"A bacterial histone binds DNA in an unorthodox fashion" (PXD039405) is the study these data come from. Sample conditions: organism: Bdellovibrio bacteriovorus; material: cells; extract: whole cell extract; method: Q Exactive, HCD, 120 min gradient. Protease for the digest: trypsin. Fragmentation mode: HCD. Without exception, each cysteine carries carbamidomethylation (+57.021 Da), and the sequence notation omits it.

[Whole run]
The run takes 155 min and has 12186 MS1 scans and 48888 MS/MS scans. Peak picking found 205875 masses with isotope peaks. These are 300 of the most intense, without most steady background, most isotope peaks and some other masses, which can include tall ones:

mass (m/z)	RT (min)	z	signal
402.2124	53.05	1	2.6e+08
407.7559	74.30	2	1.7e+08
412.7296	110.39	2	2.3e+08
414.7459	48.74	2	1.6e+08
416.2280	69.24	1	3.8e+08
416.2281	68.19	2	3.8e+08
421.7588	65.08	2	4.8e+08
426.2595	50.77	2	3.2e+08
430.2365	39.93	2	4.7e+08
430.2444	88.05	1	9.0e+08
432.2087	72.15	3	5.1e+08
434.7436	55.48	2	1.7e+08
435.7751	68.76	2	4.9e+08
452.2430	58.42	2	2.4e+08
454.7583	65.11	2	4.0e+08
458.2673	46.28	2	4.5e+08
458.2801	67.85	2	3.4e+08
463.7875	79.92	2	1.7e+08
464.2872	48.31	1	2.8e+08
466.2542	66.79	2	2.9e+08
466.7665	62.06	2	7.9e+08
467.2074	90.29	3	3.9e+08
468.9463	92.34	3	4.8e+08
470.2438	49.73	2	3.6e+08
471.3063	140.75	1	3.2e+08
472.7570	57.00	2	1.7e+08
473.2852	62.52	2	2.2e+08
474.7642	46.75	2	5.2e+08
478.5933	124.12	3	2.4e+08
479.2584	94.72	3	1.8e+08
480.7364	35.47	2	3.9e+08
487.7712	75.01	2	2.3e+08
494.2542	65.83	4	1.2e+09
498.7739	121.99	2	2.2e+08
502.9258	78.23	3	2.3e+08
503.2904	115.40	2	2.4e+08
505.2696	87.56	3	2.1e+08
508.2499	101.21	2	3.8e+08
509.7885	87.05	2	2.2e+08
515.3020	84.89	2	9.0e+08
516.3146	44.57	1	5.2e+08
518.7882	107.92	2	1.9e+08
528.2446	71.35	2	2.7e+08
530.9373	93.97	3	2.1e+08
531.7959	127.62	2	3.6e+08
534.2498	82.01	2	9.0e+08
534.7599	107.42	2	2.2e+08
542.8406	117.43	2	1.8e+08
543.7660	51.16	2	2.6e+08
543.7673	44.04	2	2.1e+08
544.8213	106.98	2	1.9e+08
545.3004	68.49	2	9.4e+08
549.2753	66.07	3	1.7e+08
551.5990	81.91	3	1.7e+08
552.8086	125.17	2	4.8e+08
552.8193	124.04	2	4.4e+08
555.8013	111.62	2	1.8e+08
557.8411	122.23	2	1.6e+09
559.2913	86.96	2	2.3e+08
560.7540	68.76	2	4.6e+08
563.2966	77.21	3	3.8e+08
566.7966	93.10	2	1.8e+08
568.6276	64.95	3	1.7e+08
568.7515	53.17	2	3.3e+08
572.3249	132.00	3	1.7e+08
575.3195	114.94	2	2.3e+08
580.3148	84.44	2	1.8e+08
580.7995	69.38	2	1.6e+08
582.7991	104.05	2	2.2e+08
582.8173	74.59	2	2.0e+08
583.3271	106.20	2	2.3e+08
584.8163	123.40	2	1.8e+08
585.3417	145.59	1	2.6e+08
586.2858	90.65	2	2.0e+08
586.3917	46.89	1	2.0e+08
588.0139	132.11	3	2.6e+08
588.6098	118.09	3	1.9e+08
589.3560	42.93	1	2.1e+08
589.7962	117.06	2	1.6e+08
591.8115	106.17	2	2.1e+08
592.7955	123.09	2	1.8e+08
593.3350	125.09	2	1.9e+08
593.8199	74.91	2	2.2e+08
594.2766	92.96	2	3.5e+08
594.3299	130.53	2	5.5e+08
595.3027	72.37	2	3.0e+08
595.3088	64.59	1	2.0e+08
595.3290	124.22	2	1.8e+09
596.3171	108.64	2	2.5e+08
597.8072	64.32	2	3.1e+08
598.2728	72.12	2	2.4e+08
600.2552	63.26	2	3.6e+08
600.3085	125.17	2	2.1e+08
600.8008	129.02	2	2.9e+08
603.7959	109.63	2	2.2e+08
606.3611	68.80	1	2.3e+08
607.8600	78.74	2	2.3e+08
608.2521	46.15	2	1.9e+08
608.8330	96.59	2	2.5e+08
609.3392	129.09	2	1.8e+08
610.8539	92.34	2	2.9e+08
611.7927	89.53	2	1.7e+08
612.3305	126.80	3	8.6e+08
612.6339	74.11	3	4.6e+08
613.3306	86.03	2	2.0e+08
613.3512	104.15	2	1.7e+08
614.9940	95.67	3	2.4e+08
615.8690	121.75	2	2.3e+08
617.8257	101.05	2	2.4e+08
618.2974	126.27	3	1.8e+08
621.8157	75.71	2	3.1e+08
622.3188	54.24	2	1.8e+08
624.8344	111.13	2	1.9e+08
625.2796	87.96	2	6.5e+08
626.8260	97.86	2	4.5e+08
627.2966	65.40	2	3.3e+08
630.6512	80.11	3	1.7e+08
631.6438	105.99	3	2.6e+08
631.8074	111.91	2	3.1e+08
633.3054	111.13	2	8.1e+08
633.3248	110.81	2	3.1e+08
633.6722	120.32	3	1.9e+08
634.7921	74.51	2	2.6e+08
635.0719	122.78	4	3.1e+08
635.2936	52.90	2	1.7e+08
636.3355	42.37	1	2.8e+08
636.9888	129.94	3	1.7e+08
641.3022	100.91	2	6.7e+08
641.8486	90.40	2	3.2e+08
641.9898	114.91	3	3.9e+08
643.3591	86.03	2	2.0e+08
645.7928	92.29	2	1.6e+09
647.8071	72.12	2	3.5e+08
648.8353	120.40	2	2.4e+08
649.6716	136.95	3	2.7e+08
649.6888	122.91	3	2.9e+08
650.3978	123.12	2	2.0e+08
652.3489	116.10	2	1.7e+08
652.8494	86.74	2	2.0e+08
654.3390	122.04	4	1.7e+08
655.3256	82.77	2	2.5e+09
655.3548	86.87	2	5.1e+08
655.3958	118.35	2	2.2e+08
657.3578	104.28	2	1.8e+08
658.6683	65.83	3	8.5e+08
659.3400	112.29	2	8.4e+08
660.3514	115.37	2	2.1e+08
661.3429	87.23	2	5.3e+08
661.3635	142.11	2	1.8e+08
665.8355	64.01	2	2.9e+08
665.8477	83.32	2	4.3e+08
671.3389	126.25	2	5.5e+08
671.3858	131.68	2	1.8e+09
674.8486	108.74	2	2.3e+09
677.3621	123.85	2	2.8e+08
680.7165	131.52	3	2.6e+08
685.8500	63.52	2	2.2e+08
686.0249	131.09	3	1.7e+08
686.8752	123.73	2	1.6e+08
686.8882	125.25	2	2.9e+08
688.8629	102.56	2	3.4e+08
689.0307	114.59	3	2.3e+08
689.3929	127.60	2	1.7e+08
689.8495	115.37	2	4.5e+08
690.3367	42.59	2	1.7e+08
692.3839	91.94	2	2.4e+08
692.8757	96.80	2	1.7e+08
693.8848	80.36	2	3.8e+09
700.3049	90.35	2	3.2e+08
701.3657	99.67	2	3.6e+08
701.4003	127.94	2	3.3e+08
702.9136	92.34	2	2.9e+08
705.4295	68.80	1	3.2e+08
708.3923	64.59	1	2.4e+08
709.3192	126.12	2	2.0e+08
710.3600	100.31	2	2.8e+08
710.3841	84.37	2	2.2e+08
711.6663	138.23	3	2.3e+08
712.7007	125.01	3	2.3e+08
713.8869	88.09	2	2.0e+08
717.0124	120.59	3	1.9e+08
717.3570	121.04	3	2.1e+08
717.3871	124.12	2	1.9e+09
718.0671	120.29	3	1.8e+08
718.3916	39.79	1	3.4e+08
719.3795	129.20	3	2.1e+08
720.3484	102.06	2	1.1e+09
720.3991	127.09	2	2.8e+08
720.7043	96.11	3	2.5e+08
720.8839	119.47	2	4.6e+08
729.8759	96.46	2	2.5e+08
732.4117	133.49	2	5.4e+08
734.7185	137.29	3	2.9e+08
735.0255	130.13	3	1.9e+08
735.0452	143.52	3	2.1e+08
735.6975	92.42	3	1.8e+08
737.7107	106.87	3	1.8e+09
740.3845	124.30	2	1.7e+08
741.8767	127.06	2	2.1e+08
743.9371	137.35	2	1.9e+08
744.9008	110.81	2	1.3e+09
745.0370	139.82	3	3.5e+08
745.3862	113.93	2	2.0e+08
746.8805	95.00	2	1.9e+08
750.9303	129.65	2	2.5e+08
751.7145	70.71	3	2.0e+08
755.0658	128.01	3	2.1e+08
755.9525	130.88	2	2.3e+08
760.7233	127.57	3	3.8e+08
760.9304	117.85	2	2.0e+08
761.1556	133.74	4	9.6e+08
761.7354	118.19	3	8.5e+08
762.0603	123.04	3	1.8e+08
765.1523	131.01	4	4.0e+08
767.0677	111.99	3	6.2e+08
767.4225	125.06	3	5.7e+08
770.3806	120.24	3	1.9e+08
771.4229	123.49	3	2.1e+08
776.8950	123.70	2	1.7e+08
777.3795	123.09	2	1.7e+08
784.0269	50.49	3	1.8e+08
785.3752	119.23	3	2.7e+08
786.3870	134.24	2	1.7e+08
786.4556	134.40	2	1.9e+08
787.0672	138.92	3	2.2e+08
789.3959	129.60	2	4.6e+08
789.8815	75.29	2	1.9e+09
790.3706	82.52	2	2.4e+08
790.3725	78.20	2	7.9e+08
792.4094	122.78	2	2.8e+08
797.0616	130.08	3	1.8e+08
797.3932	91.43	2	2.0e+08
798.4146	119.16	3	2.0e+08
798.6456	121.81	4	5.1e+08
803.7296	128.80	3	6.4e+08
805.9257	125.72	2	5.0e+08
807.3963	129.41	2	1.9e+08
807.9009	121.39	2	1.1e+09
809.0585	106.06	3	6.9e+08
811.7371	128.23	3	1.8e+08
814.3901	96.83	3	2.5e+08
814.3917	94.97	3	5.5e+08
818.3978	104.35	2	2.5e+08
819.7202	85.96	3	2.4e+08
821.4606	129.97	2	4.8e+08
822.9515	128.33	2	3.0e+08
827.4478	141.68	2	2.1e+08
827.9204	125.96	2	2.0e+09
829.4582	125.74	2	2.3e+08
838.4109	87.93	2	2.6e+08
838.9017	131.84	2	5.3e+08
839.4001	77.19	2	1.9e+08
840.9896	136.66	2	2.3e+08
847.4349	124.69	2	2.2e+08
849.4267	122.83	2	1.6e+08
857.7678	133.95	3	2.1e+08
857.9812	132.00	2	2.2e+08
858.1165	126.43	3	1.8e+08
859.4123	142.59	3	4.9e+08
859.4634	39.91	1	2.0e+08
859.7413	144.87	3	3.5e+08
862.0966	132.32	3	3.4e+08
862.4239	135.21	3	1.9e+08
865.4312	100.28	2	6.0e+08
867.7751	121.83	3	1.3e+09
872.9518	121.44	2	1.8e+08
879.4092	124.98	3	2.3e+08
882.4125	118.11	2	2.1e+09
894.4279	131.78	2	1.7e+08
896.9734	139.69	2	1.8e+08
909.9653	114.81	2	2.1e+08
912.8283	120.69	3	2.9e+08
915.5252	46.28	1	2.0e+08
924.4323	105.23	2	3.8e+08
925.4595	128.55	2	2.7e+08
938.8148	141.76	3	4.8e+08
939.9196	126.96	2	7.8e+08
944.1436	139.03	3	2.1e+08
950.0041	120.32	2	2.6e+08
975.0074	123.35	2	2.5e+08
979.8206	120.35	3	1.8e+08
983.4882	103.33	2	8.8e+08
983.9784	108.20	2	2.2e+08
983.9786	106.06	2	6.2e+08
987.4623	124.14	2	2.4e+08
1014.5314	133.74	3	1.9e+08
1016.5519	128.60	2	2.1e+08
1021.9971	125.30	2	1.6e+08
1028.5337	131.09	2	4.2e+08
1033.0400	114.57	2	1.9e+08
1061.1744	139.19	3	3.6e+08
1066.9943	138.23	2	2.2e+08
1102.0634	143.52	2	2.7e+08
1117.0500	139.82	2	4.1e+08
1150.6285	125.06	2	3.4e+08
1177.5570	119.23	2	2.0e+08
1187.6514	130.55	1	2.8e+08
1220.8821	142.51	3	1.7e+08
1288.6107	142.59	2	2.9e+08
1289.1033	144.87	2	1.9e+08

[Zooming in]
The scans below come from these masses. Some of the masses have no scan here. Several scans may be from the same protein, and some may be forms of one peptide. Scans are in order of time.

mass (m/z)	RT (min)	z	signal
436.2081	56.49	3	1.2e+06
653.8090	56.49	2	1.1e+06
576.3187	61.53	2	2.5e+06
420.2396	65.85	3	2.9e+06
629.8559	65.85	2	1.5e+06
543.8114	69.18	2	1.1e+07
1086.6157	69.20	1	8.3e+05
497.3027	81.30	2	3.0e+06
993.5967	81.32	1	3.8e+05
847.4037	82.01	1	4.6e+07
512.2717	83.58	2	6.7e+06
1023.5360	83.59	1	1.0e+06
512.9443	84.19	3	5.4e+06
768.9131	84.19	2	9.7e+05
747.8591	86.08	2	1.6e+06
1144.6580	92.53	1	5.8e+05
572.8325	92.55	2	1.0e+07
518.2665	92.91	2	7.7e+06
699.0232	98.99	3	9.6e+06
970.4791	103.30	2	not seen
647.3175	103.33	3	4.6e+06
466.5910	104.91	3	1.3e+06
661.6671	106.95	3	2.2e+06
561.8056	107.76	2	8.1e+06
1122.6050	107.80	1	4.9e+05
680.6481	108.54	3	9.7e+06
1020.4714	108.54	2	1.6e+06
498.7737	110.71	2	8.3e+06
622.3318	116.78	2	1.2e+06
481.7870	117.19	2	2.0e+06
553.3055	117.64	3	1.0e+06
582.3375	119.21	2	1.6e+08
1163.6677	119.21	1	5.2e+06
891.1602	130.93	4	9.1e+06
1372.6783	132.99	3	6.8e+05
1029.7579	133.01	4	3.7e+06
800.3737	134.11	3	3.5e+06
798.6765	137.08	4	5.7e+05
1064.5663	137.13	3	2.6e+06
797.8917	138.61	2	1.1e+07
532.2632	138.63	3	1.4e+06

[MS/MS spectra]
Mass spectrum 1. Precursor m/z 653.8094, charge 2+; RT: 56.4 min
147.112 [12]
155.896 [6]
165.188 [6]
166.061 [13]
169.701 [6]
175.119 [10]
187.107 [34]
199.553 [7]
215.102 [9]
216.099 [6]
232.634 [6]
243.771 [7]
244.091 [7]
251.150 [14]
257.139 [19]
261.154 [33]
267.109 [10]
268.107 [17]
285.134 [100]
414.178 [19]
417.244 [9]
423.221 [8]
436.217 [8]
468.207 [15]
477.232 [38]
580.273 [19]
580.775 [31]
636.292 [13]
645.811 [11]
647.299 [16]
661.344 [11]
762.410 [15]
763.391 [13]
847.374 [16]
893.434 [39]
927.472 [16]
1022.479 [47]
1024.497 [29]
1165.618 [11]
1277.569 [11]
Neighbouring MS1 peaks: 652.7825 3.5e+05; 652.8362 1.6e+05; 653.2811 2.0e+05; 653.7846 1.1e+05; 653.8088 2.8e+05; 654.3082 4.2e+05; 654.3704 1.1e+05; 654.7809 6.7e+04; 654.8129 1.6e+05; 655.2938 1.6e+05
Proposed sequence: FHEMTALSEGGK, 99%
Peak annotations: [(285.134, "b2"), (1022.479, "y10"), (893.434, "y9"), (477.232, "y5"), (187.107, "y2-NH3"), (261.154, "y3"), (414.178, "b3"), (257.139, "a2"), (580.273, "y11++"), (762.410, "y8"), (147.112, "y1"), (661.344, "y7"), (267.109, "int HE"), (244.091, "int EGG")]

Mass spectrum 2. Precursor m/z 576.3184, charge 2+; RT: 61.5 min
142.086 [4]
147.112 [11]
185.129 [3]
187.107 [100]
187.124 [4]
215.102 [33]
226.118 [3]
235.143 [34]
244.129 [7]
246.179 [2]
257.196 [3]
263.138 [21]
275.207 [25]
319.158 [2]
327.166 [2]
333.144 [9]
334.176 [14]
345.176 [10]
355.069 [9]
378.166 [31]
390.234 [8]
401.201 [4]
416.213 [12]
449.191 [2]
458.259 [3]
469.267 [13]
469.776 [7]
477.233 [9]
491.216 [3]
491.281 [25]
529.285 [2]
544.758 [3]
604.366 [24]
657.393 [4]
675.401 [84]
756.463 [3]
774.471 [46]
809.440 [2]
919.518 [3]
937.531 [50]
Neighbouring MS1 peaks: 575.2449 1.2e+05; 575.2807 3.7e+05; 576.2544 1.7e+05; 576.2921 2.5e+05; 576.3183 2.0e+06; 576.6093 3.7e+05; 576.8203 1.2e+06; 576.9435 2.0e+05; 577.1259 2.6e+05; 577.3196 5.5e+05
Proposed sequence: DVYVAITDKK, 99%
Peak annotations: [(187.107, "a2"), (675.401, "y6"), (937.531, "y8"), (774.471, "y7"), (235.143, "int VY-CO"), (215.102, "b2"), (378.166, "b3"), (491.281, "y4"), (275.207, "y2"), (604.366, "y5"), (263.138, "int VY"), (334.176, "int YVA"), (469.267, "y8++"), (147.112, "y1"), (345.176, "int TDK"), (477.233, "b4"), (390.234, "y3"), (244.129, "int DK"), (401.201, "int AITD"), (657.393, "y6-H2O"), (185.129, "int AI"), (919.518, "y8-H2O"), (257.196, "y2-H2O"), (458.259, "int ITDK"), (756.463, "y7-H2O"), (327.166, "int TDK-H2O")]

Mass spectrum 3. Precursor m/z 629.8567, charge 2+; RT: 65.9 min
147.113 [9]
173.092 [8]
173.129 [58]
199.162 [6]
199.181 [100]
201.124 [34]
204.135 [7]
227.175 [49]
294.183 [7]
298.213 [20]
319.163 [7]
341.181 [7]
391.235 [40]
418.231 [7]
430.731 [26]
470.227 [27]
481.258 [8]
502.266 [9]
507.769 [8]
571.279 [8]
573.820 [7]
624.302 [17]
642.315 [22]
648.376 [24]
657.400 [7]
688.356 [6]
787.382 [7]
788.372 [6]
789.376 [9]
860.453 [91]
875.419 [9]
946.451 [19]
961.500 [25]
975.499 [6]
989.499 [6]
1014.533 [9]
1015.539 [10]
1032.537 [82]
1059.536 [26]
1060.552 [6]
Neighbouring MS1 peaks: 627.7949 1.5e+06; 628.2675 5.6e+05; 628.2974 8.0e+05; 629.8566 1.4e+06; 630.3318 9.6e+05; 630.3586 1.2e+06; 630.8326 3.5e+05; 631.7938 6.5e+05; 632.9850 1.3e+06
Proposed sequence: LIATPDKEPFK, 99%
Peak annotations: [(199.181, "a2"), (860.453, "y7"), (1032.537, "y9"), (227.175, "b2"), (391.235, "y3"), (470.227, "int PDKE"), (430.731, "y7++"), (961.500, "y8"), (648.376, "y5"), (298.213, "b3"), (1015.539, "y9-H2O 13C"), (147.113, "y1"), (1014.533, "y9-H2O"), (502.266, "y4-H2O"), (481.258, "y8++"), (173.092, "int AT"), (507.769, "y9-H2O++"), (341.181, "int PDK"), (294.183, "y2")]
Another precursor seems to contribute: TVLANDEVVDGK/2 at m/z 630.33, with b2 201.124, y2 204.135, y3 319.163, y4 418.231, y9 946.451, y10 1059.536

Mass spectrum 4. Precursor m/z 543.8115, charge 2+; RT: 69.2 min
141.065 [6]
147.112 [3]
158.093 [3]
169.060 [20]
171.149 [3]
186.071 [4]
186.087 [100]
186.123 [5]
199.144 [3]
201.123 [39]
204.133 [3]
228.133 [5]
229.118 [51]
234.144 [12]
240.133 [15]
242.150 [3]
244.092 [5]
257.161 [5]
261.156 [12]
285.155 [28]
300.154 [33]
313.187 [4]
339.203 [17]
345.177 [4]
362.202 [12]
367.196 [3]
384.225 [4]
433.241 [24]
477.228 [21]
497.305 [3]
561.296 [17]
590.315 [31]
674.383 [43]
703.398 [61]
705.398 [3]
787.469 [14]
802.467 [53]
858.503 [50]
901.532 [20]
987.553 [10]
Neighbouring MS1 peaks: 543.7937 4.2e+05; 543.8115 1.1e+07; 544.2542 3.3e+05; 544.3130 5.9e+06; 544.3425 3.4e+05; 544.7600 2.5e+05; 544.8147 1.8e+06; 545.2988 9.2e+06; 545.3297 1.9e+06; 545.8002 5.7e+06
Proposed sequence: VEALLQATGGK, 99%
Peak annotations: [(229.118, "b2"), (858.503, "y9"), (674.383, "y7"), (201.123, "a2"), (300.154, "b3"), (433.241, "y5"), (561.296, "y6"), (787.469, "y8"), (362.202, "y4"), (261.156, "y3"), (987.553, "y10"), (186.123, "y2-H2O"), (345.177, "y4-NH3"), (313.187, "int LQA"), (204.133, "y2"), (147.112, "y1"), (242.150, "int LQ")]

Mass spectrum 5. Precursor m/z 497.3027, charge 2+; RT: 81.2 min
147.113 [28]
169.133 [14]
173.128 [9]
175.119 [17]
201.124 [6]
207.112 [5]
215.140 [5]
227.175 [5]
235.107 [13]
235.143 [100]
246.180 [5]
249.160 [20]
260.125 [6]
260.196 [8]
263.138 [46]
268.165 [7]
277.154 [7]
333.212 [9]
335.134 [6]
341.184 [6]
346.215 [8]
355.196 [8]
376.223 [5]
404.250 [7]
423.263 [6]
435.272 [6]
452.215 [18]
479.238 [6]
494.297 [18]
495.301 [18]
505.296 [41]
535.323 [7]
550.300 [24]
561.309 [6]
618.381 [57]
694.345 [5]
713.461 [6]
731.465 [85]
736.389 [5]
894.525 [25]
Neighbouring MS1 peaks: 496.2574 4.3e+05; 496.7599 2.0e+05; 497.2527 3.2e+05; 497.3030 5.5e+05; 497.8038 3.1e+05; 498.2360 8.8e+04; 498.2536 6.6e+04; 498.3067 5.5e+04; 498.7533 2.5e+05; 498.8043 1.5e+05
Proposed sequence: VYIITASVK, 99%
Peak annotations: [(235.143, "a2"), (731.465, "y7"), (618.381, "y6"), (263.138, "b2"), (505.296, "y5"), (147.113, "y1"), (894.525, "y8"), (249.160, "int YI-CO"), (333.212, "y3"), (404.250, "y4"), (277.154, "int YI"), (260.125, "int TAS"), (713.461, "y7-H2O"), (246.180, "y2"), (376.223, "b3"), (215.140, "int IT"), (227.175, "int II")]

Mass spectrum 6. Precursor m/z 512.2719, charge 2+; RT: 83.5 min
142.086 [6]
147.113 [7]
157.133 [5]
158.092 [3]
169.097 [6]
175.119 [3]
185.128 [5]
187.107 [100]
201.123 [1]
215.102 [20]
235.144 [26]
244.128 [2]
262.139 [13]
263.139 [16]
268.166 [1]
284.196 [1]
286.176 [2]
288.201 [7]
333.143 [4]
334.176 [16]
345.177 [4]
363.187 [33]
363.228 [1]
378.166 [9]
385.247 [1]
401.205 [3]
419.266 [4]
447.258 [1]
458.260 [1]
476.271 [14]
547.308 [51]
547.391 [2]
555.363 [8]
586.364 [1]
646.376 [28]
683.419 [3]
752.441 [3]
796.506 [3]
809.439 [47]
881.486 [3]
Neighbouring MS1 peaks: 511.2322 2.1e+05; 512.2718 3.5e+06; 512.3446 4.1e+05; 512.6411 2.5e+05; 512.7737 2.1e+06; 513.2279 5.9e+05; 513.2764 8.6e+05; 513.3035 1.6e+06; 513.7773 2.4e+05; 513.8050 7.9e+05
Against scan 2, the neutral mass is about 128.09 Da lighter. Shared peaks include scan 2's b2, b3 and y1. Moved by the same mass: scan 2's y3 to 262.139 (y2 here), y4 to 363.187 (y3 here), y5 to 476.271 (y4 here), y6 to 547.308 (y5 here), y7 to 646.376 (y6 here).
Proposed sequence: DVYVAITDK, 99%
Peak annotations: [(187.107, "a2"), (547.308, "y5"), (809.439, "y7"), (363.187, "y3"), (646.376, "y6"), (235.144, "int VY-CO"), (215.102, "b2"), (334.176, "int YVA"), (263.139, "int VY"), (476.271, "y4"), (262.139, "y2"), (378.166, "b3"), (147.113, "y1"), (185.128, "int AI"), (157.133, "int AI-CO"), (345.177, "y3-H2O"), (401.205, "int AITD"), (244.128, "y2-H2O"), (286.176, "int AIT"), (447.258, "int YVAI"), (284.196, "int VAI"), (458.260, "y4-H2O"), (385.247, "int VAIT"), (268.166, "int AIT-H2O")]

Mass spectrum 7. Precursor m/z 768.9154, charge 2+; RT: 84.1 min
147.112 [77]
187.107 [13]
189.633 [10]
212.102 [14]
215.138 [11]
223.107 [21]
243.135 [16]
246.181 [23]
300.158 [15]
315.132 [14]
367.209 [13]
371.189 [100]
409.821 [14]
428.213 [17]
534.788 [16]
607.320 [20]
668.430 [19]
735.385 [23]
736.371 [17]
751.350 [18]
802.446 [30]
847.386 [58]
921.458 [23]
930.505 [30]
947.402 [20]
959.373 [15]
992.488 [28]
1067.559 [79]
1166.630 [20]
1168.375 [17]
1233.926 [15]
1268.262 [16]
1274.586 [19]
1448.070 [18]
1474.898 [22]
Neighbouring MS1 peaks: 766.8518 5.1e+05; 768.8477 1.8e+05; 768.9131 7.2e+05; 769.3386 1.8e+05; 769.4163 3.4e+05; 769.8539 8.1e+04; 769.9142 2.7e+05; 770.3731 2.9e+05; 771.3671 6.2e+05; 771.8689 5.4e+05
Proposed sequence: LEQVHQWAIDAVK, 99%
Peak annotations: [(371.189, "b3"), (1067.559, "y9"), (147.112, "y1"), (802.446, "y7"), (930.505, "y8"), (992.488, "b8"), (735.385, "b6"), (246.181, "y2"), (921.458, "b7"), (607.320, "b5"), (1166.630, "y10"), (243.135, "b2"), (300.158, "int AID"), (215.138, "a2")]

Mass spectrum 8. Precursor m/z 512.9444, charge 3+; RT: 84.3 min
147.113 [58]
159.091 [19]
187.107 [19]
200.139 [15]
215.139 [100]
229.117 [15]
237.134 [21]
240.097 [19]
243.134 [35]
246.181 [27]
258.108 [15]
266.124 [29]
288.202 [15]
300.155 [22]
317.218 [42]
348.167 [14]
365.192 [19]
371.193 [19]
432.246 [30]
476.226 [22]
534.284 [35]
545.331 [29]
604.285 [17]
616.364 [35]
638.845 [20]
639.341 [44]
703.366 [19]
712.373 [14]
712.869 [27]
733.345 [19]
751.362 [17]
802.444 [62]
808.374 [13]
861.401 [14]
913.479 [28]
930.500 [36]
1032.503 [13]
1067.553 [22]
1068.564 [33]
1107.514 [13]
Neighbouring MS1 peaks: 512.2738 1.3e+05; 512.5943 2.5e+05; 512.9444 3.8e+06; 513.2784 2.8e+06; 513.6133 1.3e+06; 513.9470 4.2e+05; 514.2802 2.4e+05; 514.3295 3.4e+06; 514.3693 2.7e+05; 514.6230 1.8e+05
The same neutral mass as scan 7, at another charge and at about the same time. Shared peaks include that scan's b2, b3, y1, y2, y7, y8 and y9.
Proposed sequence: LEQVHQWAIDAVK, 99%
Peak annotations: [(215.139, "a2"), (802.444, "y7"), (147.113, "y1"), (639.341, "y11-NH3++"), (317.218, "y3"), (930.500, "y8"), (616.364, "y6"), (243.134, "b2"), (534.284, "y9++"), (432.246, "y4"), (545.331, "y5"), (266.124, "int HQ"), (913.479, "y8-NH3"), (246.181, "y2"), (1067.553, "y9"), (300.155, "int AID"), (237.134, "int VH"), (638.845, "y11-H2O++"), (159.091, "immonium W"), (703.366, "y12-H2O++"), (240.097, "int EQ-H2O"), (371.193, "b3"), (365.192, "int QVH"), (229.117, "int ID"), (258.108, "int EQ"), (712.373, "y12++")]

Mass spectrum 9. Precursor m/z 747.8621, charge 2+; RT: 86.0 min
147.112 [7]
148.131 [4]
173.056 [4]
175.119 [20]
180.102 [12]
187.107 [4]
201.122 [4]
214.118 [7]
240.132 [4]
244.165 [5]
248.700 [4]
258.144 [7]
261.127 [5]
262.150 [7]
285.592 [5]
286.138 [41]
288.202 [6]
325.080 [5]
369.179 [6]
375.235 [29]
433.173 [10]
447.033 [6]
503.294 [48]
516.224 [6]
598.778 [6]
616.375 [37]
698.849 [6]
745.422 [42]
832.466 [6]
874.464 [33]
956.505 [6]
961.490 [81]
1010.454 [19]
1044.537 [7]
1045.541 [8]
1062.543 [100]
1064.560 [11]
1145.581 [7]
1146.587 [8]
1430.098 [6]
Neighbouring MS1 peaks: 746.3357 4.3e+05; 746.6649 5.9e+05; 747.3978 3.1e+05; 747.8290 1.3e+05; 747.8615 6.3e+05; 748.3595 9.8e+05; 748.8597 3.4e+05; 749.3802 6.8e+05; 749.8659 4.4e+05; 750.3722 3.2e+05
Proposed sequence: GDLM[Oxidation]TSEELGASIR, 99%
Peak annotations: [(1062.543, "y10"), (961.490, "y9"), (503.294, "y5"), (745.422, "y7"), (286.138, "b3"), (616.375, "y6"), (874.464, "y8"), (375.235, "y3"), (175.119, "y1"), (433.173, "b4"), (1146.587, "y11-CH4SO 13C"), (1045.541, "y10-H2O 13C"), (1044.537, "y10-H2O"), (1145.581, "y11-CH4SO"), (258.144, "a3"), (369.179, "b4-CH4SO"), (288.202, "y2"), (261.127, "int LM[Oxidation]"), (201.122, "int SI"), (173.056, "b2")]

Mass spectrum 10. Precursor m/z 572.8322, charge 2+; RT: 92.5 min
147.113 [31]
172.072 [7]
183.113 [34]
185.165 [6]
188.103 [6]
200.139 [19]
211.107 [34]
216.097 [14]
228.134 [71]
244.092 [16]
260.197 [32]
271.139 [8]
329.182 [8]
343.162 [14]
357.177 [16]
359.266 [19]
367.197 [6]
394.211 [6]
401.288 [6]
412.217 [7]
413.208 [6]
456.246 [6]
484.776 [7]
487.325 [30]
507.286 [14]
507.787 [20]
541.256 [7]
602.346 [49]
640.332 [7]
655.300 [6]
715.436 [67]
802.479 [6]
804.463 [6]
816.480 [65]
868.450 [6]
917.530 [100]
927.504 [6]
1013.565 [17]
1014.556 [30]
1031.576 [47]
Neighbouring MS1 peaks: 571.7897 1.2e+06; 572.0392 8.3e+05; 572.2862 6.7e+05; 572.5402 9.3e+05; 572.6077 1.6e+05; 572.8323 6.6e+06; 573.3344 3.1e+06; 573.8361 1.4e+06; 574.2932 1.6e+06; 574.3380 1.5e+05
Proposed sequence: INTTLDQVLK, 99%
Peak annotations: [(917.530, "y8"), (228.134, "b2"), (715.436, "y6"), (816.480, "y7"), (602.346, "y5"), (1031.576, "y9"), (211.107, "b2-NH3"), (260.197, "y2"), (147.113, "y1"), (1014.556, "y9-NH3"), (487.325, "y4"), (359.266, "y3"), (200.139, "a2"), (1013.565, "y9-H2O"), (357.177, "int LDQ"), (244.092, "int DQ"), (216.097, "int NT"), (507.286, "y9-H2O++"), (343.162, "int DQV"), (329.182, "b3"), (412.217, "b4-H2O"), (640.332, "b6-H2O"), (188.103, "int NT-CO"), (456.246, "int LDQV")]

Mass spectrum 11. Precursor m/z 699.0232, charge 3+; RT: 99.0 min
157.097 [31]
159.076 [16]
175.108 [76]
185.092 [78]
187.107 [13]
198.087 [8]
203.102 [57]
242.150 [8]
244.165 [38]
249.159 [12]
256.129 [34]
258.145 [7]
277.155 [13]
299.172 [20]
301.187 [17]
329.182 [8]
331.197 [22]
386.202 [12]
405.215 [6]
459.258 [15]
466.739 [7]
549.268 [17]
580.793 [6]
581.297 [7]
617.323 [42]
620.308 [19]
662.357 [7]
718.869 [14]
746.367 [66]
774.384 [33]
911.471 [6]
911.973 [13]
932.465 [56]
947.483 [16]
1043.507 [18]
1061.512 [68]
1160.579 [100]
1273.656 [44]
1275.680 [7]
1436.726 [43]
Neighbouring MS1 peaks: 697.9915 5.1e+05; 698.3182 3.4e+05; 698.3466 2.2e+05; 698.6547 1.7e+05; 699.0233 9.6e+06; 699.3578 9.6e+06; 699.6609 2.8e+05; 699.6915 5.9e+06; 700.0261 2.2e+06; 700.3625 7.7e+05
Proposed sequence: unknown

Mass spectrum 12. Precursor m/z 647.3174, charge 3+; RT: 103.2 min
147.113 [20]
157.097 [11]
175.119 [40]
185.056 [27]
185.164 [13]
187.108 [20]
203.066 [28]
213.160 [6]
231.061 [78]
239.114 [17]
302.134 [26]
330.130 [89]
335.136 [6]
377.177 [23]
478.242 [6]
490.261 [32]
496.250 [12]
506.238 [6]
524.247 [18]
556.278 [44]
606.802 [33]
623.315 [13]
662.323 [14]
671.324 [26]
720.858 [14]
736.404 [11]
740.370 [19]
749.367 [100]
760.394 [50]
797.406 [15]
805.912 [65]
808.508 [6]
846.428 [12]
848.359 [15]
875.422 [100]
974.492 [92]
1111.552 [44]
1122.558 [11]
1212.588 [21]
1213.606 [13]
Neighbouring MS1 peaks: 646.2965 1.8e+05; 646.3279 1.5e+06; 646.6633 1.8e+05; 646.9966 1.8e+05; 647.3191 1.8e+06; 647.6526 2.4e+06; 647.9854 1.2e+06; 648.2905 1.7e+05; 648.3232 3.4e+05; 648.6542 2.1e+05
Proposed sequence: DDVLGVETHVDNGVISDR, 99%
Peak annotations: [(875.422, "y8"), (749.367, "y14++"), (974.492, "y9"), (330.130, "b3"), (231.061, "b2"), (805.912, "y15++"), (760.394, "y7"), (1111.552, "y10"), (556.278, "y10++"), (175.119, "y1"), (606.802, "y11++"), (490.261, "y4"), (203.066, "a2"), (302.134, "a3"), (671.324, "y12++"), (377.177, "y3"), (1212.588, "y11"), (740.370, "y14-H2O++"), (239.114, "int TH"), (662.323, "y12-H2O++"), (720.858, "y13++"), (185.164, "int VL-CO"), (157.097, "int GV"), (213.160, "int VL")]

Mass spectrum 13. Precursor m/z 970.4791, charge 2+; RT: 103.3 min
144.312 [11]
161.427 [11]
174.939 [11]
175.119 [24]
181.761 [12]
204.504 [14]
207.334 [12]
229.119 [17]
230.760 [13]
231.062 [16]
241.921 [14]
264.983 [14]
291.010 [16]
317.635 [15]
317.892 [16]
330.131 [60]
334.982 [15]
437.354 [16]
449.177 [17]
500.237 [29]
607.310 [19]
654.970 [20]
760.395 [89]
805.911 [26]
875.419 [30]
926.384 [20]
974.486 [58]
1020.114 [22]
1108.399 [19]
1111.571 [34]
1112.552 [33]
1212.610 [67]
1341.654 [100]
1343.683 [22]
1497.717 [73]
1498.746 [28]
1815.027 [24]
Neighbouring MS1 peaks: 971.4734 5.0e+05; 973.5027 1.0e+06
Same neutral mass as scan 12, at another charge and at about the same time. Shared peaks include scan 12's b3, y1, y7, y8, y9, y10, y11 and y15++.
Proposed sequence: DDVLGVETHVDNGVISDR, 90%
Peak annotations: [(1341.654, "y12"), (760.395, "y7"), (1497.717, "y14"), (1212.610, "y11"), (330.131, "b3"), (974.486, "y9"), (1111.571, "y10"), (875.419, "y8"), (500.237, "b5"), (805.911, "y15++"), (175.119, "y1"), (229.119, "int VE"), (231.062, "b2")]

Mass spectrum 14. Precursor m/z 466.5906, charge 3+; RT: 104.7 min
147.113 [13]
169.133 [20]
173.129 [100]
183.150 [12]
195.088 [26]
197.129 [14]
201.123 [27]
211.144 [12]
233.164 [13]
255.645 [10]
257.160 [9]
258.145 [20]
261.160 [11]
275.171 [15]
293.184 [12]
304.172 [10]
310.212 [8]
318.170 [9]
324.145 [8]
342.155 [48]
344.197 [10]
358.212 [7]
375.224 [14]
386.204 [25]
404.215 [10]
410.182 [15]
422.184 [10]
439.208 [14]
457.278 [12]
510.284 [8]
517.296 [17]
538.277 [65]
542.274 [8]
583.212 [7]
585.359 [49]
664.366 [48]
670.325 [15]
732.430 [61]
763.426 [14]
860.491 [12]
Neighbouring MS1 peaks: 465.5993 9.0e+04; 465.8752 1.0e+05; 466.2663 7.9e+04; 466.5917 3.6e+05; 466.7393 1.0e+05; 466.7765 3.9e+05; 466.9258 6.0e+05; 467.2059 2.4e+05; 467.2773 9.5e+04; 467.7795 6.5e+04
Proposed sequence: GHFPVPVFLEQK, 99%
Peak annotations: [(538.277, "b5"), (342.155, "b3"), (664.366, "y5"), (195.088, "b2"), (386.204, "y3-H2O"), (169.133, "int PV-CO"), (258.145, "y2-NH3"), (517.296, "y4"), (275.171, "y2"), (763.426, "y6"), (439.208, "b4"), (197.129, "int PV"), (233.164, "int FL-CO"), (147.113, "y1"), (457.278, "int PVFL"), (860.491, "y7"), (261.160, "int FL"), (404.215, "y3"), (344.197, "int FPV"), (318.170, "b6++"), (257.160, "y2-H2O"), (510.284, "a5"), (324.145, "b3-H2O")]

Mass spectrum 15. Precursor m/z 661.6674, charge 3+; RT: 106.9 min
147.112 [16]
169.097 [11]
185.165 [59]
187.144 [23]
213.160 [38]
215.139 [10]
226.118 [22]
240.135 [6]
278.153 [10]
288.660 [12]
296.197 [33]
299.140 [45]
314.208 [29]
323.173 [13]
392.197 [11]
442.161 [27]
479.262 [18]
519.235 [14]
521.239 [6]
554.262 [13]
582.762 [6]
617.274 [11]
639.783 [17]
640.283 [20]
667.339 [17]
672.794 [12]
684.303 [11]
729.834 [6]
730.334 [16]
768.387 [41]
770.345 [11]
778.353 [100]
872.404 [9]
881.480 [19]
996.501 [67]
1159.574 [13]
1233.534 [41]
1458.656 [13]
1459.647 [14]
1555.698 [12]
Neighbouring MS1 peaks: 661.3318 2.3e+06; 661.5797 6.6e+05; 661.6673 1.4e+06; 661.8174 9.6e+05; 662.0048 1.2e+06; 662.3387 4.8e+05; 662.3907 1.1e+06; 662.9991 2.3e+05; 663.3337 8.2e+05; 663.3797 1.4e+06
Proposed sequence: LVTLPPQPWEHYENMK as its M+1 isotope, 99%
Peak annotations: [(778.353, "y12++"), (185.165, "a2"), (1233.534, "y9"), (213.160, "b2"), (296.197, "b3-H2O"), (314.208, "b3"), (187.144, "int TL-CO"), (226.118, "int PQ"), (147.112, "y1"), (730.334, "y11++ 13C"), (1459.647, "y11 13C"), (1458.656, "y11"), (323.173, "int PPQ"), (672.794, "y10-NH3++"), (1555.698, "y12"), (392.197, "y3"), (684.303, "y5"), (617.274, "y9++"), (215.139, "int TL"), (278.153, "y2"), (729.834, "y11++"), (521.239, "y4")]

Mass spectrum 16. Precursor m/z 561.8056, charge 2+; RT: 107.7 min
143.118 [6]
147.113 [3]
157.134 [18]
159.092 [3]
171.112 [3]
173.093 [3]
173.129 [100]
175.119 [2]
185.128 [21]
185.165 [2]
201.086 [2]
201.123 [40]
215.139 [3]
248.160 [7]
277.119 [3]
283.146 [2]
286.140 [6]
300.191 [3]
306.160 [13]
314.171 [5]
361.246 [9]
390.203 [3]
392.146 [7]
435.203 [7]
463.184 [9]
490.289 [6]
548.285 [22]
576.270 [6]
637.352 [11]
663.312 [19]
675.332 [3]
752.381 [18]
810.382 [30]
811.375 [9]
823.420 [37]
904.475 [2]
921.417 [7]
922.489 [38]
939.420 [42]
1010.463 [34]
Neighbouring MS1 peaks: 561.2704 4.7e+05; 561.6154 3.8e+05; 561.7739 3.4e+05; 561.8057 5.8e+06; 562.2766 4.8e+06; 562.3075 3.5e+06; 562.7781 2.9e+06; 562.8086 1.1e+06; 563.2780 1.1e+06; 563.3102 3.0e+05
Proposed sequence: SIVADFELTK, 99%
Peak annotations: [(173.129, "a2"), (201.123, "b2"), (922.489, "y8"), (823.420, "y7"), (752.381, "y6"), (637.352, "y5"), (361.246, "y3"), (463.184, "int ADFE"), (392.146, "int DFE"), (248.160, "y2"), (286.140, "int VAD"), (490.289, "y4"), (143.118, "int VA-CO"), (277.119, "int FE"), (171.112, "int VA"), (147.113, "y1"), (300.191, "b3"), (215.139, "int LT"), (390.203, "int FEL"), (904.475, "y8-H2O")]

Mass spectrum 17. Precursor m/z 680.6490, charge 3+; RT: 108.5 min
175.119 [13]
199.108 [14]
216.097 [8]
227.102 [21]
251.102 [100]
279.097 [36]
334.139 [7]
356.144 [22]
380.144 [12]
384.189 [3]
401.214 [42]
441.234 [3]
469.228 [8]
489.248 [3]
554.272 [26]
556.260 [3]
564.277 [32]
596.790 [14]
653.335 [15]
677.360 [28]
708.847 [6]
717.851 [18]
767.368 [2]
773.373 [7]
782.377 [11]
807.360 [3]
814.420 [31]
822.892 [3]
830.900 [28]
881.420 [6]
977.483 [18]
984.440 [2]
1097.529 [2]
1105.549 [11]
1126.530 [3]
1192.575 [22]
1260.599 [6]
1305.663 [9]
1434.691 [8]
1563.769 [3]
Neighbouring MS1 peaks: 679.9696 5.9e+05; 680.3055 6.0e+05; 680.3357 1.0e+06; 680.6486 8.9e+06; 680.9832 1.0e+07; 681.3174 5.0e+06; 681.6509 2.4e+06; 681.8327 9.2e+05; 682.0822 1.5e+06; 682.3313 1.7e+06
Proposed sequence: DYTPEELSQYHLYPER, 99%
Peak annotations: [(251.102, "a2"), (401.214, "y3"), (279.097, "b2"), (564.277, "y4"), (814.420, "y6"), (677.360, "y5"), (830.900, "y13++"), (554.272, "y13+++"), (1192.575, "y9"), (356.144, "int PEE"), (227.102, "int PE"), (717.851, "y11++"), (977.483, "y7"), (653.335, "y10++"), (596.790, "y9++"), (199.108, "int TP"), (175.119, "y1"), (380.144, "b3"), (782.377, "y12++"), (1105.549, "y8"), (1305.663, "y10"), (216.097, "int SQ"), (1434.691, "y11"), (469.228, "int PEEL"), (773.373, "y12-H2O++"), (881.420, "y14++"), (708.847, "y11-H2O++"), (384.189, "y3-NH3"), (556.260, "int PEELS"), (489.248, "y7++")]

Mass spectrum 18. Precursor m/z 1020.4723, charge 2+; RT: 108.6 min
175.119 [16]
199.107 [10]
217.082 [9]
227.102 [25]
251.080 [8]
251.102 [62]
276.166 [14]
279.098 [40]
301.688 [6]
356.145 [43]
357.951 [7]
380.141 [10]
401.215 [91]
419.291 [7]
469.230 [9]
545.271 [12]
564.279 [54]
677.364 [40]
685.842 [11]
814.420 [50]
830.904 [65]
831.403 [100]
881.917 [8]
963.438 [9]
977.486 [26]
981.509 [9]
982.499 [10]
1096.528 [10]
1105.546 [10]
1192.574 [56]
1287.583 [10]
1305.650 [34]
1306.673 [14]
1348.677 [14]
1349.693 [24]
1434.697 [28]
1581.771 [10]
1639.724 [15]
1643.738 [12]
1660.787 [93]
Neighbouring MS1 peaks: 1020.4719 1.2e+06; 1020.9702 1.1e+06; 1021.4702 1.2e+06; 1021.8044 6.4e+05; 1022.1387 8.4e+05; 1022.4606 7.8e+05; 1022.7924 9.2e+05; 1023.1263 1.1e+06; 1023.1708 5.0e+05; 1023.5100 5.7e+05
The same neutral mass as scan 17, in a different charge state and at about the same time. The peaks in common include scan 17's y5, y6, y7, y8, y9, y10, y11 and y13++.
Proposed sequence: DYTPEELSQYHLYPER, 99%
Peak annotations: [(831.403, "y13++ 13C"), (1660.787, "y13"), (401.215, "y3"), (830.904, "y13++"), (251.102, "a2"), (1192.574, "y9"), (564.279, "y4"), (814.420, "y6"), (356.145, "int PEE"), (677.364, "y5"), (279.098, "b2"), (1305.650, "y10"), (1434.697, "y11"), (977.486, "y7"), (227.102, "int PE"), (175.119, "y1"), (1639.724, "b13"), (1105.546, "y8"), (380.141, "b3"), (199.107, "int TP"), (469.230, "int PEEL")]

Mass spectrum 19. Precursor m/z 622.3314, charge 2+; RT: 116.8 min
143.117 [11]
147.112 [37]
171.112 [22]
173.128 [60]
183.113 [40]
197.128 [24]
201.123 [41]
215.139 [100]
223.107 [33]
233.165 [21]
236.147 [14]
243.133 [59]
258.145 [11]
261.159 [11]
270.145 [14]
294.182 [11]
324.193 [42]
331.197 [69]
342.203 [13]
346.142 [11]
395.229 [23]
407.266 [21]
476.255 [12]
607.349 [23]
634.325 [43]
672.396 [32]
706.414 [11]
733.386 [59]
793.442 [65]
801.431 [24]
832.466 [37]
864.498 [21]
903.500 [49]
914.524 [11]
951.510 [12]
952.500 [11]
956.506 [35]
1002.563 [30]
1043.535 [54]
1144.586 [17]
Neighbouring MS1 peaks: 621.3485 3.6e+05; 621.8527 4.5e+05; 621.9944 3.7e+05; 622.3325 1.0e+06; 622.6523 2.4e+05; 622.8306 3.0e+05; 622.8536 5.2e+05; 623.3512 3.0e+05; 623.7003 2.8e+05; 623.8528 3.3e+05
Proposed sequence: VTSYSVAELFK, 99%
Peak annotations: [(793.442, "y7"), (173.128, "a2"), (1043.535, "y9"), (201.123, "b2"), (183.113, "b2-H2O"), (147.112, "y1"), (956.506, "y8"), (607.349, "y5"), (407.266, "y3"), (1144.586, "y10"), (270.145, "b3-H2O"), (294.182, "y2"), (706.414, "y6"), (258.145, "int SVA")]
Another precursor seems to contribute: EIVAVVMDLQK/2 at m/z 622.85, with b2 243.133, b3 342.203, y5 634.325, y6 733.386, y8 903.500, y9 1002.563

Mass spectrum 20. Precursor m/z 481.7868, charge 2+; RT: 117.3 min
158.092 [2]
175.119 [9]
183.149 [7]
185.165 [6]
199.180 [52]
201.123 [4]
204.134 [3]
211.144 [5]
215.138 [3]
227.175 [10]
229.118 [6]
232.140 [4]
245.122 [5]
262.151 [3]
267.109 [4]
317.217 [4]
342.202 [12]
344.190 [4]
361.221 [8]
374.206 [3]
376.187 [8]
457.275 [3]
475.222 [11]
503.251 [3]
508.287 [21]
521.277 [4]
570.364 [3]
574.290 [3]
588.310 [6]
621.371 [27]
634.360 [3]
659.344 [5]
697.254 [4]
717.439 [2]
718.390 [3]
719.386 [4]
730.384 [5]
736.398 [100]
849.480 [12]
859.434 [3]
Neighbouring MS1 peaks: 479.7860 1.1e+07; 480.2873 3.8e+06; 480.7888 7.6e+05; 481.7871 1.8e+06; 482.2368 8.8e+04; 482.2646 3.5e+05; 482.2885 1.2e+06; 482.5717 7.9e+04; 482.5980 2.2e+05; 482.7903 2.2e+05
Proposed sequence: LIDLFVSR, 99%
Peak annotations: [(736.398, "y6"), (199.180, "a2"), (621.371, "y5"), (508.287, "y4"), (342.202, "b3"), (849.480, "y7"), (227.175, "b2"), (175.119, "y1"), (376.187, "int DLF"), (361.221, "y3"), (229.118, "int ID"), (245.122, "y2-NH3"), (344.190, "y3-NH3"), (201.123, "int ID-CO"), (262.151, "y2"), (718.390, "y6-H2O"), (158.092, "y1-NH3")]

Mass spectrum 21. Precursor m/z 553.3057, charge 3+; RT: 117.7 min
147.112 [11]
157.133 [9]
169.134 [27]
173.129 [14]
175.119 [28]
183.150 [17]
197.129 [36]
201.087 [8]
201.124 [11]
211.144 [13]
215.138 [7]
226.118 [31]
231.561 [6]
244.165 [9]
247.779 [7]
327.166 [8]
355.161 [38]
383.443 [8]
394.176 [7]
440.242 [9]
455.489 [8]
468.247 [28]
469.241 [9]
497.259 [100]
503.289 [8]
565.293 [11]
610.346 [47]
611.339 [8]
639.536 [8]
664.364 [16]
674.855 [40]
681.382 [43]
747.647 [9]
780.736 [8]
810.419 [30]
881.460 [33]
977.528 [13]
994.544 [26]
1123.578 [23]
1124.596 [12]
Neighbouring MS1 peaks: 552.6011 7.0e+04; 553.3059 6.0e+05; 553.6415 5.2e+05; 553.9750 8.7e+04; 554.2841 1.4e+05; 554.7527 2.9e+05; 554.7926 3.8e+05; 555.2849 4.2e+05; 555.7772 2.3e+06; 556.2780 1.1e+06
Proposed sequence: VPLPQEIAEAIGQHR, 99%
Peak annotations: [(497.259, "y4"), (610.346, "y5"), (681.382, "y6"), (674.855, "y12++"), (355.161, "int PQE"), (197.129, "b2"), (881.460, "y8"), (226.118, "int PQ"), (810.419, "y7"), (468.247, "int LPQE"), (175.119, "y1"), (169.134, "a2"), (994.544, "y9"), (1123.578, "y10"), (183.150, "int PL-CO"), (664.364, "b6"), (211.144, "int PL"), (977.528, "b9"), (440.242, "y3"), (201.087, "int AE")]

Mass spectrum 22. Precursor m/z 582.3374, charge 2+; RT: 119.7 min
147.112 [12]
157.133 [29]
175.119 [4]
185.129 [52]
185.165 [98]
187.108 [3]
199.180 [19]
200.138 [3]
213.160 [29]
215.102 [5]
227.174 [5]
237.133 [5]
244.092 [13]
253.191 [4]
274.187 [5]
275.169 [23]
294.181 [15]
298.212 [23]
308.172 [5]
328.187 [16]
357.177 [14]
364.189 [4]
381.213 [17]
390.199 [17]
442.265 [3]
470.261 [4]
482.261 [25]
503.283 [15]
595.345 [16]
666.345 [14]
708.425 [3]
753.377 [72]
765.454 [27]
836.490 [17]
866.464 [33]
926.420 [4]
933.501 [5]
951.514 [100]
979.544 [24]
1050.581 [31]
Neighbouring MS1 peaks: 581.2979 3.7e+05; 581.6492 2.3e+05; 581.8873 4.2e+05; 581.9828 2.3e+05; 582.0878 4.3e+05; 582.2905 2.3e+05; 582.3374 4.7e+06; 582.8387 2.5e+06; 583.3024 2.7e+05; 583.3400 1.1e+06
Proposed sequence: LVDAGLLTSFK, 99%
Peak annotations: [(951.514, "y9"), (185.165, "a2"), (1050.581, "y10"), (213.160, "b2"), (765.454, "y7"), (482.261, "y4"), (199.180, "int LL-CO"), (381.213, "y3"), (836.490, "y8"), (595.345, "y5"), (328.187, "b3"), (294.181, "y2"), (357.177, "int DAGL"), (244.092, "int DAG"), (147.112, "y1"), (227.174, "int LL"), (933.501, "y9-H2O"), (215.102, "int VD"), (364.189, "y3-NH3"), (708.425, "y6"), (187.108, "int VD-CO")]

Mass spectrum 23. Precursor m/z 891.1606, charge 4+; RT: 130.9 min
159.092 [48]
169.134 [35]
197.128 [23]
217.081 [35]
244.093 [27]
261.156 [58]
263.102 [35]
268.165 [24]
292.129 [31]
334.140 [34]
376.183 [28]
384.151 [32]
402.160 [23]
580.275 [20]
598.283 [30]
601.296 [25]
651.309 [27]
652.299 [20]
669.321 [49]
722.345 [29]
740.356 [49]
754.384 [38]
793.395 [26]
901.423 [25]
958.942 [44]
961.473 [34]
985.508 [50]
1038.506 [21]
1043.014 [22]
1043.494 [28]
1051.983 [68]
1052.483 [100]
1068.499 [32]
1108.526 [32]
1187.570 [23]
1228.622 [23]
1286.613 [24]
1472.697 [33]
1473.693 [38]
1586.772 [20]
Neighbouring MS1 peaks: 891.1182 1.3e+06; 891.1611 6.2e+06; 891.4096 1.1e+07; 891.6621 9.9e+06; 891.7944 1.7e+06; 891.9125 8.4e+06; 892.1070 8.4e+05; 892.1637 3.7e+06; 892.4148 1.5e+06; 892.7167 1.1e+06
Proposed sequence: QDSAPVAAFDADGTLWDTDLGETFFHHQIDNK, 99%
Peak annotations: [(1052.483, "y17++ 13C"), (1051.983, "y17++"), (261.156, "y2"), (740.356, "b8"), (669.321, "b7"), (159.092, "immonium W"), (958.942, "y16++"), (754.384, "y6"), (1473.693, "y12 13C"), (169.134, "int PV-CO"), (217.081, "int DT"), (263.102, "int FD"), (334.140, "int AFD"), (1472.697, "y12"), (1108.526, "y18++"), (384.151, "b4-H2O"), (598.283, "b6"), (722.345, "b8-H2O"), (376.183, "y3"), (651.309, "b7-H2O"), (244.093, "b2"), (793.395, "y13++"), (601.296, "int PVAAFD"), (901.423, "y15++"), (268.165, "int APV"), (1286.613, "y10"), (402.160, "b4"), (1187.570, "y20++"), (197.128, "int PV"), (1038.506, "y8"), (652.299, "b7-NH3"), (580.275, "b6-H2O")]

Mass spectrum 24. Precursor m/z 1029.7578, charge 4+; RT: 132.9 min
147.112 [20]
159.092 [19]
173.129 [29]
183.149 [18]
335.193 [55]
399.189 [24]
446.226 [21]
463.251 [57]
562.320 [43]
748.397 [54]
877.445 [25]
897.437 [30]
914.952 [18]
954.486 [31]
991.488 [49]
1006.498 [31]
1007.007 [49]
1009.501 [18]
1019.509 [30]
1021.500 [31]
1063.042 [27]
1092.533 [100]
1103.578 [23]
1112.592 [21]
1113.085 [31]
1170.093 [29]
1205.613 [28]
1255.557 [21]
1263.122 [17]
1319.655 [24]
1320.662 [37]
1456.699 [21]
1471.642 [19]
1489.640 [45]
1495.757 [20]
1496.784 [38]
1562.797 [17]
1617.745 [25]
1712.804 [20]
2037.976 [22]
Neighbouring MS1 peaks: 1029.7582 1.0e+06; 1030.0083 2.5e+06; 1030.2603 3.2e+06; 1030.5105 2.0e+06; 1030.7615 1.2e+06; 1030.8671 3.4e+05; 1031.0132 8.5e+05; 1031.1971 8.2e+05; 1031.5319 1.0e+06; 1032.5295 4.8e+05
Proposed sequence: SIDEALDHGTSESFKPILALVDGQDGTNLTNEWVQSTK, 90%
Peak annotations: [(1092.533, "y9"), (463.251, "y4"), (335.193, "y3"), (748.397, "y6"), (991.488, "y8"), (1007.007, "b19++ 13C"), (1489.640, "b14"), (562.320, "y5"), (1320.662, "y11 13C"), (1113.085, "b21++ 13C"), (1006.498, "b19++"), (954.486, "y26+++"), (173.129, "a2"), (1170.093, "b22++"), (1205.613, "y10"), (1063.042, "b20++"), (1617.745, "b15"), (877.445, "y7"), (1319.655, "y11"), (1103.578, "b21-H2O++"), (446.226, "y4-NH3"), (1255.557, "b12"), (1112.592, "b21++"), (1495.757, "y27++"), (147.112, "y1"), (159.092, "y3-H2O++"), (1471.642, "b14-H2O")]

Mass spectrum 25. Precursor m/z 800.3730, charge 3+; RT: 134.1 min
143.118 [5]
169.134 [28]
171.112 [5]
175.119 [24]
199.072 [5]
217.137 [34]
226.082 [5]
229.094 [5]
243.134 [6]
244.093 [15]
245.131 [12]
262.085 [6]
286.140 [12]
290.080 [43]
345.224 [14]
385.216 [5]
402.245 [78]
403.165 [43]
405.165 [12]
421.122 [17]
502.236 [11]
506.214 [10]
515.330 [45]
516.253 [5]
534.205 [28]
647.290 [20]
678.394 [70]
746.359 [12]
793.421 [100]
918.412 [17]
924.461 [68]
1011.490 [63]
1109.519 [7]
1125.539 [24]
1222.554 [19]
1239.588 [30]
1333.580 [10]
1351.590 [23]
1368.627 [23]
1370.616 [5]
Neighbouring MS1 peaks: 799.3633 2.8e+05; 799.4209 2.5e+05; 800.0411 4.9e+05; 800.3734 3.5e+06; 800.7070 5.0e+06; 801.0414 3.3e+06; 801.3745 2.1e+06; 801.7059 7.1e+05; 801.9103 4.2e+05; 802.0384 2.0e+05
Proposed sequence: LMCELVDGIENNSMDYLGGIR, 99%
Peak annotations: [(793.421, "y7"), (402.245, "y4"), (678.394, "y6"), (924.461, "y8"), (1011.490, "y9"), (515.330, "y5"), (403.165, "int CEL"), (290.080, "int CE"), (217.137, "a2"), (1239.588, "y11"), (534.205, "b4"), (175.119, "y1"), (1125.539, "y10"), (1368.627, "y12"), (1351.590, "y12-NH3"), (647.290, "b5"), (1222.554, "y11-NH3"), (918.412, "b8"), (421.122, "int MCE"), (244.093, "int EN"), (345.224, "y3"), (405.165, "b3"), (746.359, "b6"), (245.131, "b2"), (286.140, "int DGI"), (502.236, "int CELV"), (506.214, "a4"), (243.134, "int EL"), (262.085, "int CE-CO"), (229.094, "int NN"), (385.216, "y4-NH3"), (226.082, "int EN-H2O"), (1370.616, "b12-H2O"), (143.118, "int GI-CO"), (171.112, "int GI")]

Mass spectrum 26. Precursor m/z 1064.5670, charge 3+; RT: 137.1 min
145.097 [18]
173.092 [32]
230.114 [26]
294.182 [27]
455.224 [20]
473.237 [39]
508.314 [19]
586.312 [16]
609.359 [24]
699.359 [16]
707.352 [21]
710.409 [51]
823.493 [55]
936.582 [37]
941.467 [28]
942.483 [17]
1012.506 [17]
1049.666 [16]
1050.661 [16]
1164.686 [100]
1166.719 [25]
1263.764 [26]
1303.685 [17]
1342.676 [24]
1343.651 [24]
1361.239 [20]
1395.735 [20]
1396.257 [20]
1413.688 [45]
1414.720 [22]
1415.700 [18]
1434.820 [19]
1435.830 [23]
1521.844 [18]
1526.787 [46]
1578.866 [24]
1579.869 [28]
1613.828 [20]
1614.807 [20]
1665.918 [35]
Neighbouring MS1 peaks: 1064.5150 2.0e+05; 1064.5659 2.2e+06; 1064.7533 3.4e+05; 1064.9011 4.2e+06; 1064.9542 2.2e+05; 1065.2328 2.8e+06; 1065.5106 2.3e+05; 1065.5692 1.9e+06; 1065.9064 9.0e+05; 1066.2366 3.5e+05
Proposed sequence: TATQAIQDLRDEALSGSGNVDLLLTTTIFK, 99%
Peak annotations: [(1164.686, "y10"), (823.493, "y7"), (710.409, "y6"), (1526.787, "b14"), (1413.688, "b13"), (473.237, "b5"), (936.582, "y8"), (1665.918, "y16"), (173.092, "b2"), (1579.869, "y15 13C"), (294.182, "y2"), (230.114, "int TQ"), (1263.764, "y11"), (609.359, "y5"), (1578.866, "y15"), (1342.676, "b12"), (1435.830, "y13 13C"), (707.352, "b13++"), (1613.828, "b15"), (1395.735, "y26++"), (455.224, "b5-H2O"), (508.314, "y4"), (1434.820, "y13"), (1521.844, "y14"), (145.097, "a2"), (942.483, "b9"), (1303.685, "y24++"), (586.312, "b6"), (1050.661, "y9 13C"), (1049.666, "y9")]

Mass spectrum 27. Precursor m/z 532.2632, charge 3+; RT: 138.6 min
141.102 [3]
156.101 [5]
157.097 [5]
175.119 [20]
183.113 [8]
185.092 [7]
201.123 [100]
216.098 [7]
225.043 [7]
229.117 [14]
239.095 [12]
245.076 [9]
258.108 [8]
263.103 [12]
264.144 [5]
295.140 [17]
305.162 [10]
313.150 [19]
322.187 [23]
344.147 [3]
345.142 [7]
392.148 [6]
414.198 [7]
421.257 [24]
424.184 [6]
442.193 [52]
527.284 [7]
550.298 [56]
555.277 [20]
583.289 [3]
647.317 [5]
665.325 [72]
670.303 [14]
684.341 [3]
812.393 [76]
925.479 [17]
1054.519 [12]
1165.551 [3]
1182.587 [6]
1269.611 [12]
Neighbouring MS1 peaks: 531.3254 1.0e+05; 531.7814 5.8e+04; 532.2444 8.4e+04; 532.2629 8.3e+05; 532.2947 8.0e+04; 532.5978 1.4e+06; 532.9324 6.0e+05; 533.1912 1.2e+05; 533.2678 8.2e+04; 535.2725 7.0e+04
Proposed sequence: DLPSQEIFDEVFR, 99%
Peak annotations: [(201.123, "a2"), (812.393, "y6"), (665.325, "y5"), (550.298, "y4"), (442.193, "int PSQE"), (421.257, "y3"), (322.187, "y2"), (555.277, "int PSQEI"), (175.119, "y1"), (313.150, "int PSQ"), (295.140, "int PSQ-H2O"), (925.479, "y7"), (229.117, "b2"), (670.303, "b6"), (1269.611, "y10"), (1054.519, "y8"), (263.103, "int FD"), (305.162, "y2-NH3"), (245.076, "int DE"), (258.108, "int QE"), (185.092, "int PS"), (345.142, "int SQE"), (216.098, "int SQ"), (1182.587, "y9"), (392.148, "int FDE"), (157.097, "int PS-CO"), (647.317, "y5-H2O"), (344.147, "int DEV"), (1165.551, "y9-NH3")]

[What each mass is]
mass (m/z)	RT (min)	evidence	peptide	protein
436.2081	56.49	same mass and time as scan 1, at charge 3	FHEMTALSEGGK	HD-GYP domain-containing protein (Q6MM25)
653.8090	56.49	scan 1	FHEMTALSEGGK	HD-GYP domain-containing protein (Q6MM25)
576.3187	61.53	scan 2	DVYVAITDKK	Transcriptional regulator (Q6MNS4)
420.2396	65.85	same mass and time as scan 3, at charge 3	LIATPDKEPFK	Transcriptional regulator (Q6MNS4)
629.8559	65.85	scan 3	LIATPDKEPFK	Transcriptional regulator (Q6MNS4)
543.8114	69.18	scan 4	VEALLQATGGK	Putative haloacid dehalogenase-like hydrolase (Q6MR89)
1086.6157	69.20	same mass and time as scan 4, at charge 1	VEALLQATGGK	Putative haloacid dehalogenase-like hydrolase (Q6MR89)
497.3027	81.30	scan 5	VYIITASVK	Putative haloacid dehalogenase-like hydrolase (Q6MR89)
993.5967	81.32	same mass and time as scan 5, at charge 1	VYIITASVK	Putative haloacid dehalogenase-like hydrolase (Q6MR89)
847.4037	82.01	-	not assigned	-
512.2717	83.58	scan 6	DVYVAITDK	Transcriptional regulator (Q6MNS4)
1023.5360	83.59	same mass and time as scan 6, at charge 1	DVYVAITDK	Transcriptional regulator (Q6MNS4)
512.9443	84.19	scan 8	LEQVHQWAIDAVK	Putative haloacid dehalogenase-like hydrolase (Q6MR89)
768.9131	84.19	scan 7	LEQVHQWAIDAVK	Putative haloacid dehalogenase-like hydrolase (Q6MR89)
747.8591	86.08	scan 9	GDLM[Oxidation]TSEELGASIR	Transcriptional regulator (Q6MNS4)
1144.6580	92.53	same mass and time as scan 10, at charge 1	INTTLDQVLK	Putative haloacid dehalogenase-like hydrolase (Q6MR89)
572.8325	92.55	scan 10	INTTLDQVLK	Putative haloacid dehalogenase-like hydrolase (Q6MR89)
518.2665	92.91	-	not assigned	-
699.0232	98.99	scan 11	not assigned	-
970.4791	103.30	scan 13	DDVLGVETHVDNGVISDR	Putative haloacid dehalogenase-like hydrolase (Q6MR89)
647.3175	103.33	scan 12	DDVLGVETHVDNGVISDR	Putative haloacid dehalogenase-like hydrolase (Q6MR89)
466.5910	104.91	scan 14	GHFPVPVFLEQK	Putative haloacid dehalogenase-like hydrolase (Q6MR89)
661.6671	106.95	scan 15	LVTLPPQPWEHYENMK as its M+1 isotope	Putative haloacid dehalogenase-like hydrolase (Q6MR89)
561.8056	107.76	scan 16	SIVADFELTK	HD-GYP domain-containing protein (Q6MM25)
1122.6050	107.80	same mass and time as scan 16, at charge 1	SIVADFELTK	HD-GYP domain-containing protein (Q6MM25)
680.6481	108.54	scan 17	DYTPEELSQYHLYPER	HD-GYP domain-containing protein (Q6MM25)
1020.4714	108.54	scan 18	DYTPEELSQYHLYPER	HD-GYP domain-containing protein (Q6MM25)
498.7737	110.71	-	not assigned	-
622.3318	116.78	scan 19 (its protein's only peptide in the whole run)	VTSYSVAELFK	Lysyl-tRNA synthetase (Q6MPY6) (rests on one peptide)
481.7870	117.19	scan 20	LIDLFVSR	Putative haloacid dehalogenase-like hydrolase (Q6MR89)
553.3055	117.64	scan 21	VPLPQEIAEAIGQHR	HD-GYP domain-containing protein (Q6MM25)
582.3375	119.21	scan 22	LVDAGLLTSFK	Transcriptional regulator (Q6MNS4)
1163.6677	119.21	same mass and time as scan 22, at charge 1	LVDAGLLTSFK	Transcriptional regulator (Q6MNS4)
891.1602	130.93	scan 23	QDSAPVAAFDADGTLWDTDLGETFFHHQIDNK	Putative haloacid dehalogenase-like hydrolase (Q6MR89)
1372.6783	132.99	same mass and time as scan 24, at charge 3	SIDEALDHGTSESFKPILALVDGQDGTNLTNEWVQSTK	HD-GYP domain-containing protein (Q6MM25)
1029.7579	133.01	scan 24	SIDEALDHGTSESFKPILALVDGQDGTNLTNEWVQSTK	HD-GYP domain-containing protein (Q6MM25)
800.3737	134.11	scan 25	LMCELVDGIENNSMDYLGGIR	Transcriptional regulator (Q6MNS4)
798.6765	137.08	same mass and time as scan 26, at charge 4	TATQAIQDLRDEALSGSGNVDLLLTTTIFK	HD-GYP domain-containing protein (Q6MM25)
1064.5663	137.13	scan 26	TATQAIQDLRDEALSGSGNVDLLLTTTIFK	HD-GYP domain-containing protein (Q6MM25)
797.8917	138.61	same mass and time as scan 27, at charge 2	DLPSQEIFDEVFR	HD-GYP domain-containing protein (Q6MM25)
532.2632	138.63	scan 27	DLPSQEIFDEVFR	HD-GYP domain-containing protein (Q6MM25)

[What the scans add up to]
- Scans 1, 16, 17, 18, 21, 24, 26 and 27: 7 peptides of HD-GYP domain-containing protein (Bd1822, Q6MM25). These scans cover residues 41-78, 261-283, 344-359, 369-383, 413-424 and 428-457 of its 463 residues.
- Scans 2, 3, 6, 9, 22 and 25: 6 peptides of Transcriptional regulator (Bd1163, Q6MNS4). These scans cover residues 21-34, 47-57, 76-96 and 107-127 of its 137 residues.
- Scans 4, 5, 7, 8, 10, 12, 13, 14, 15, 20 and 23: 9 peptides of Putative haloacid dehalogenase-like hydrolase (Bd0205, Q6MR89). These scans cover residues 14-71, 91-115, 117-124, 128-136, 151-168 and 180-190 of its 247 residues.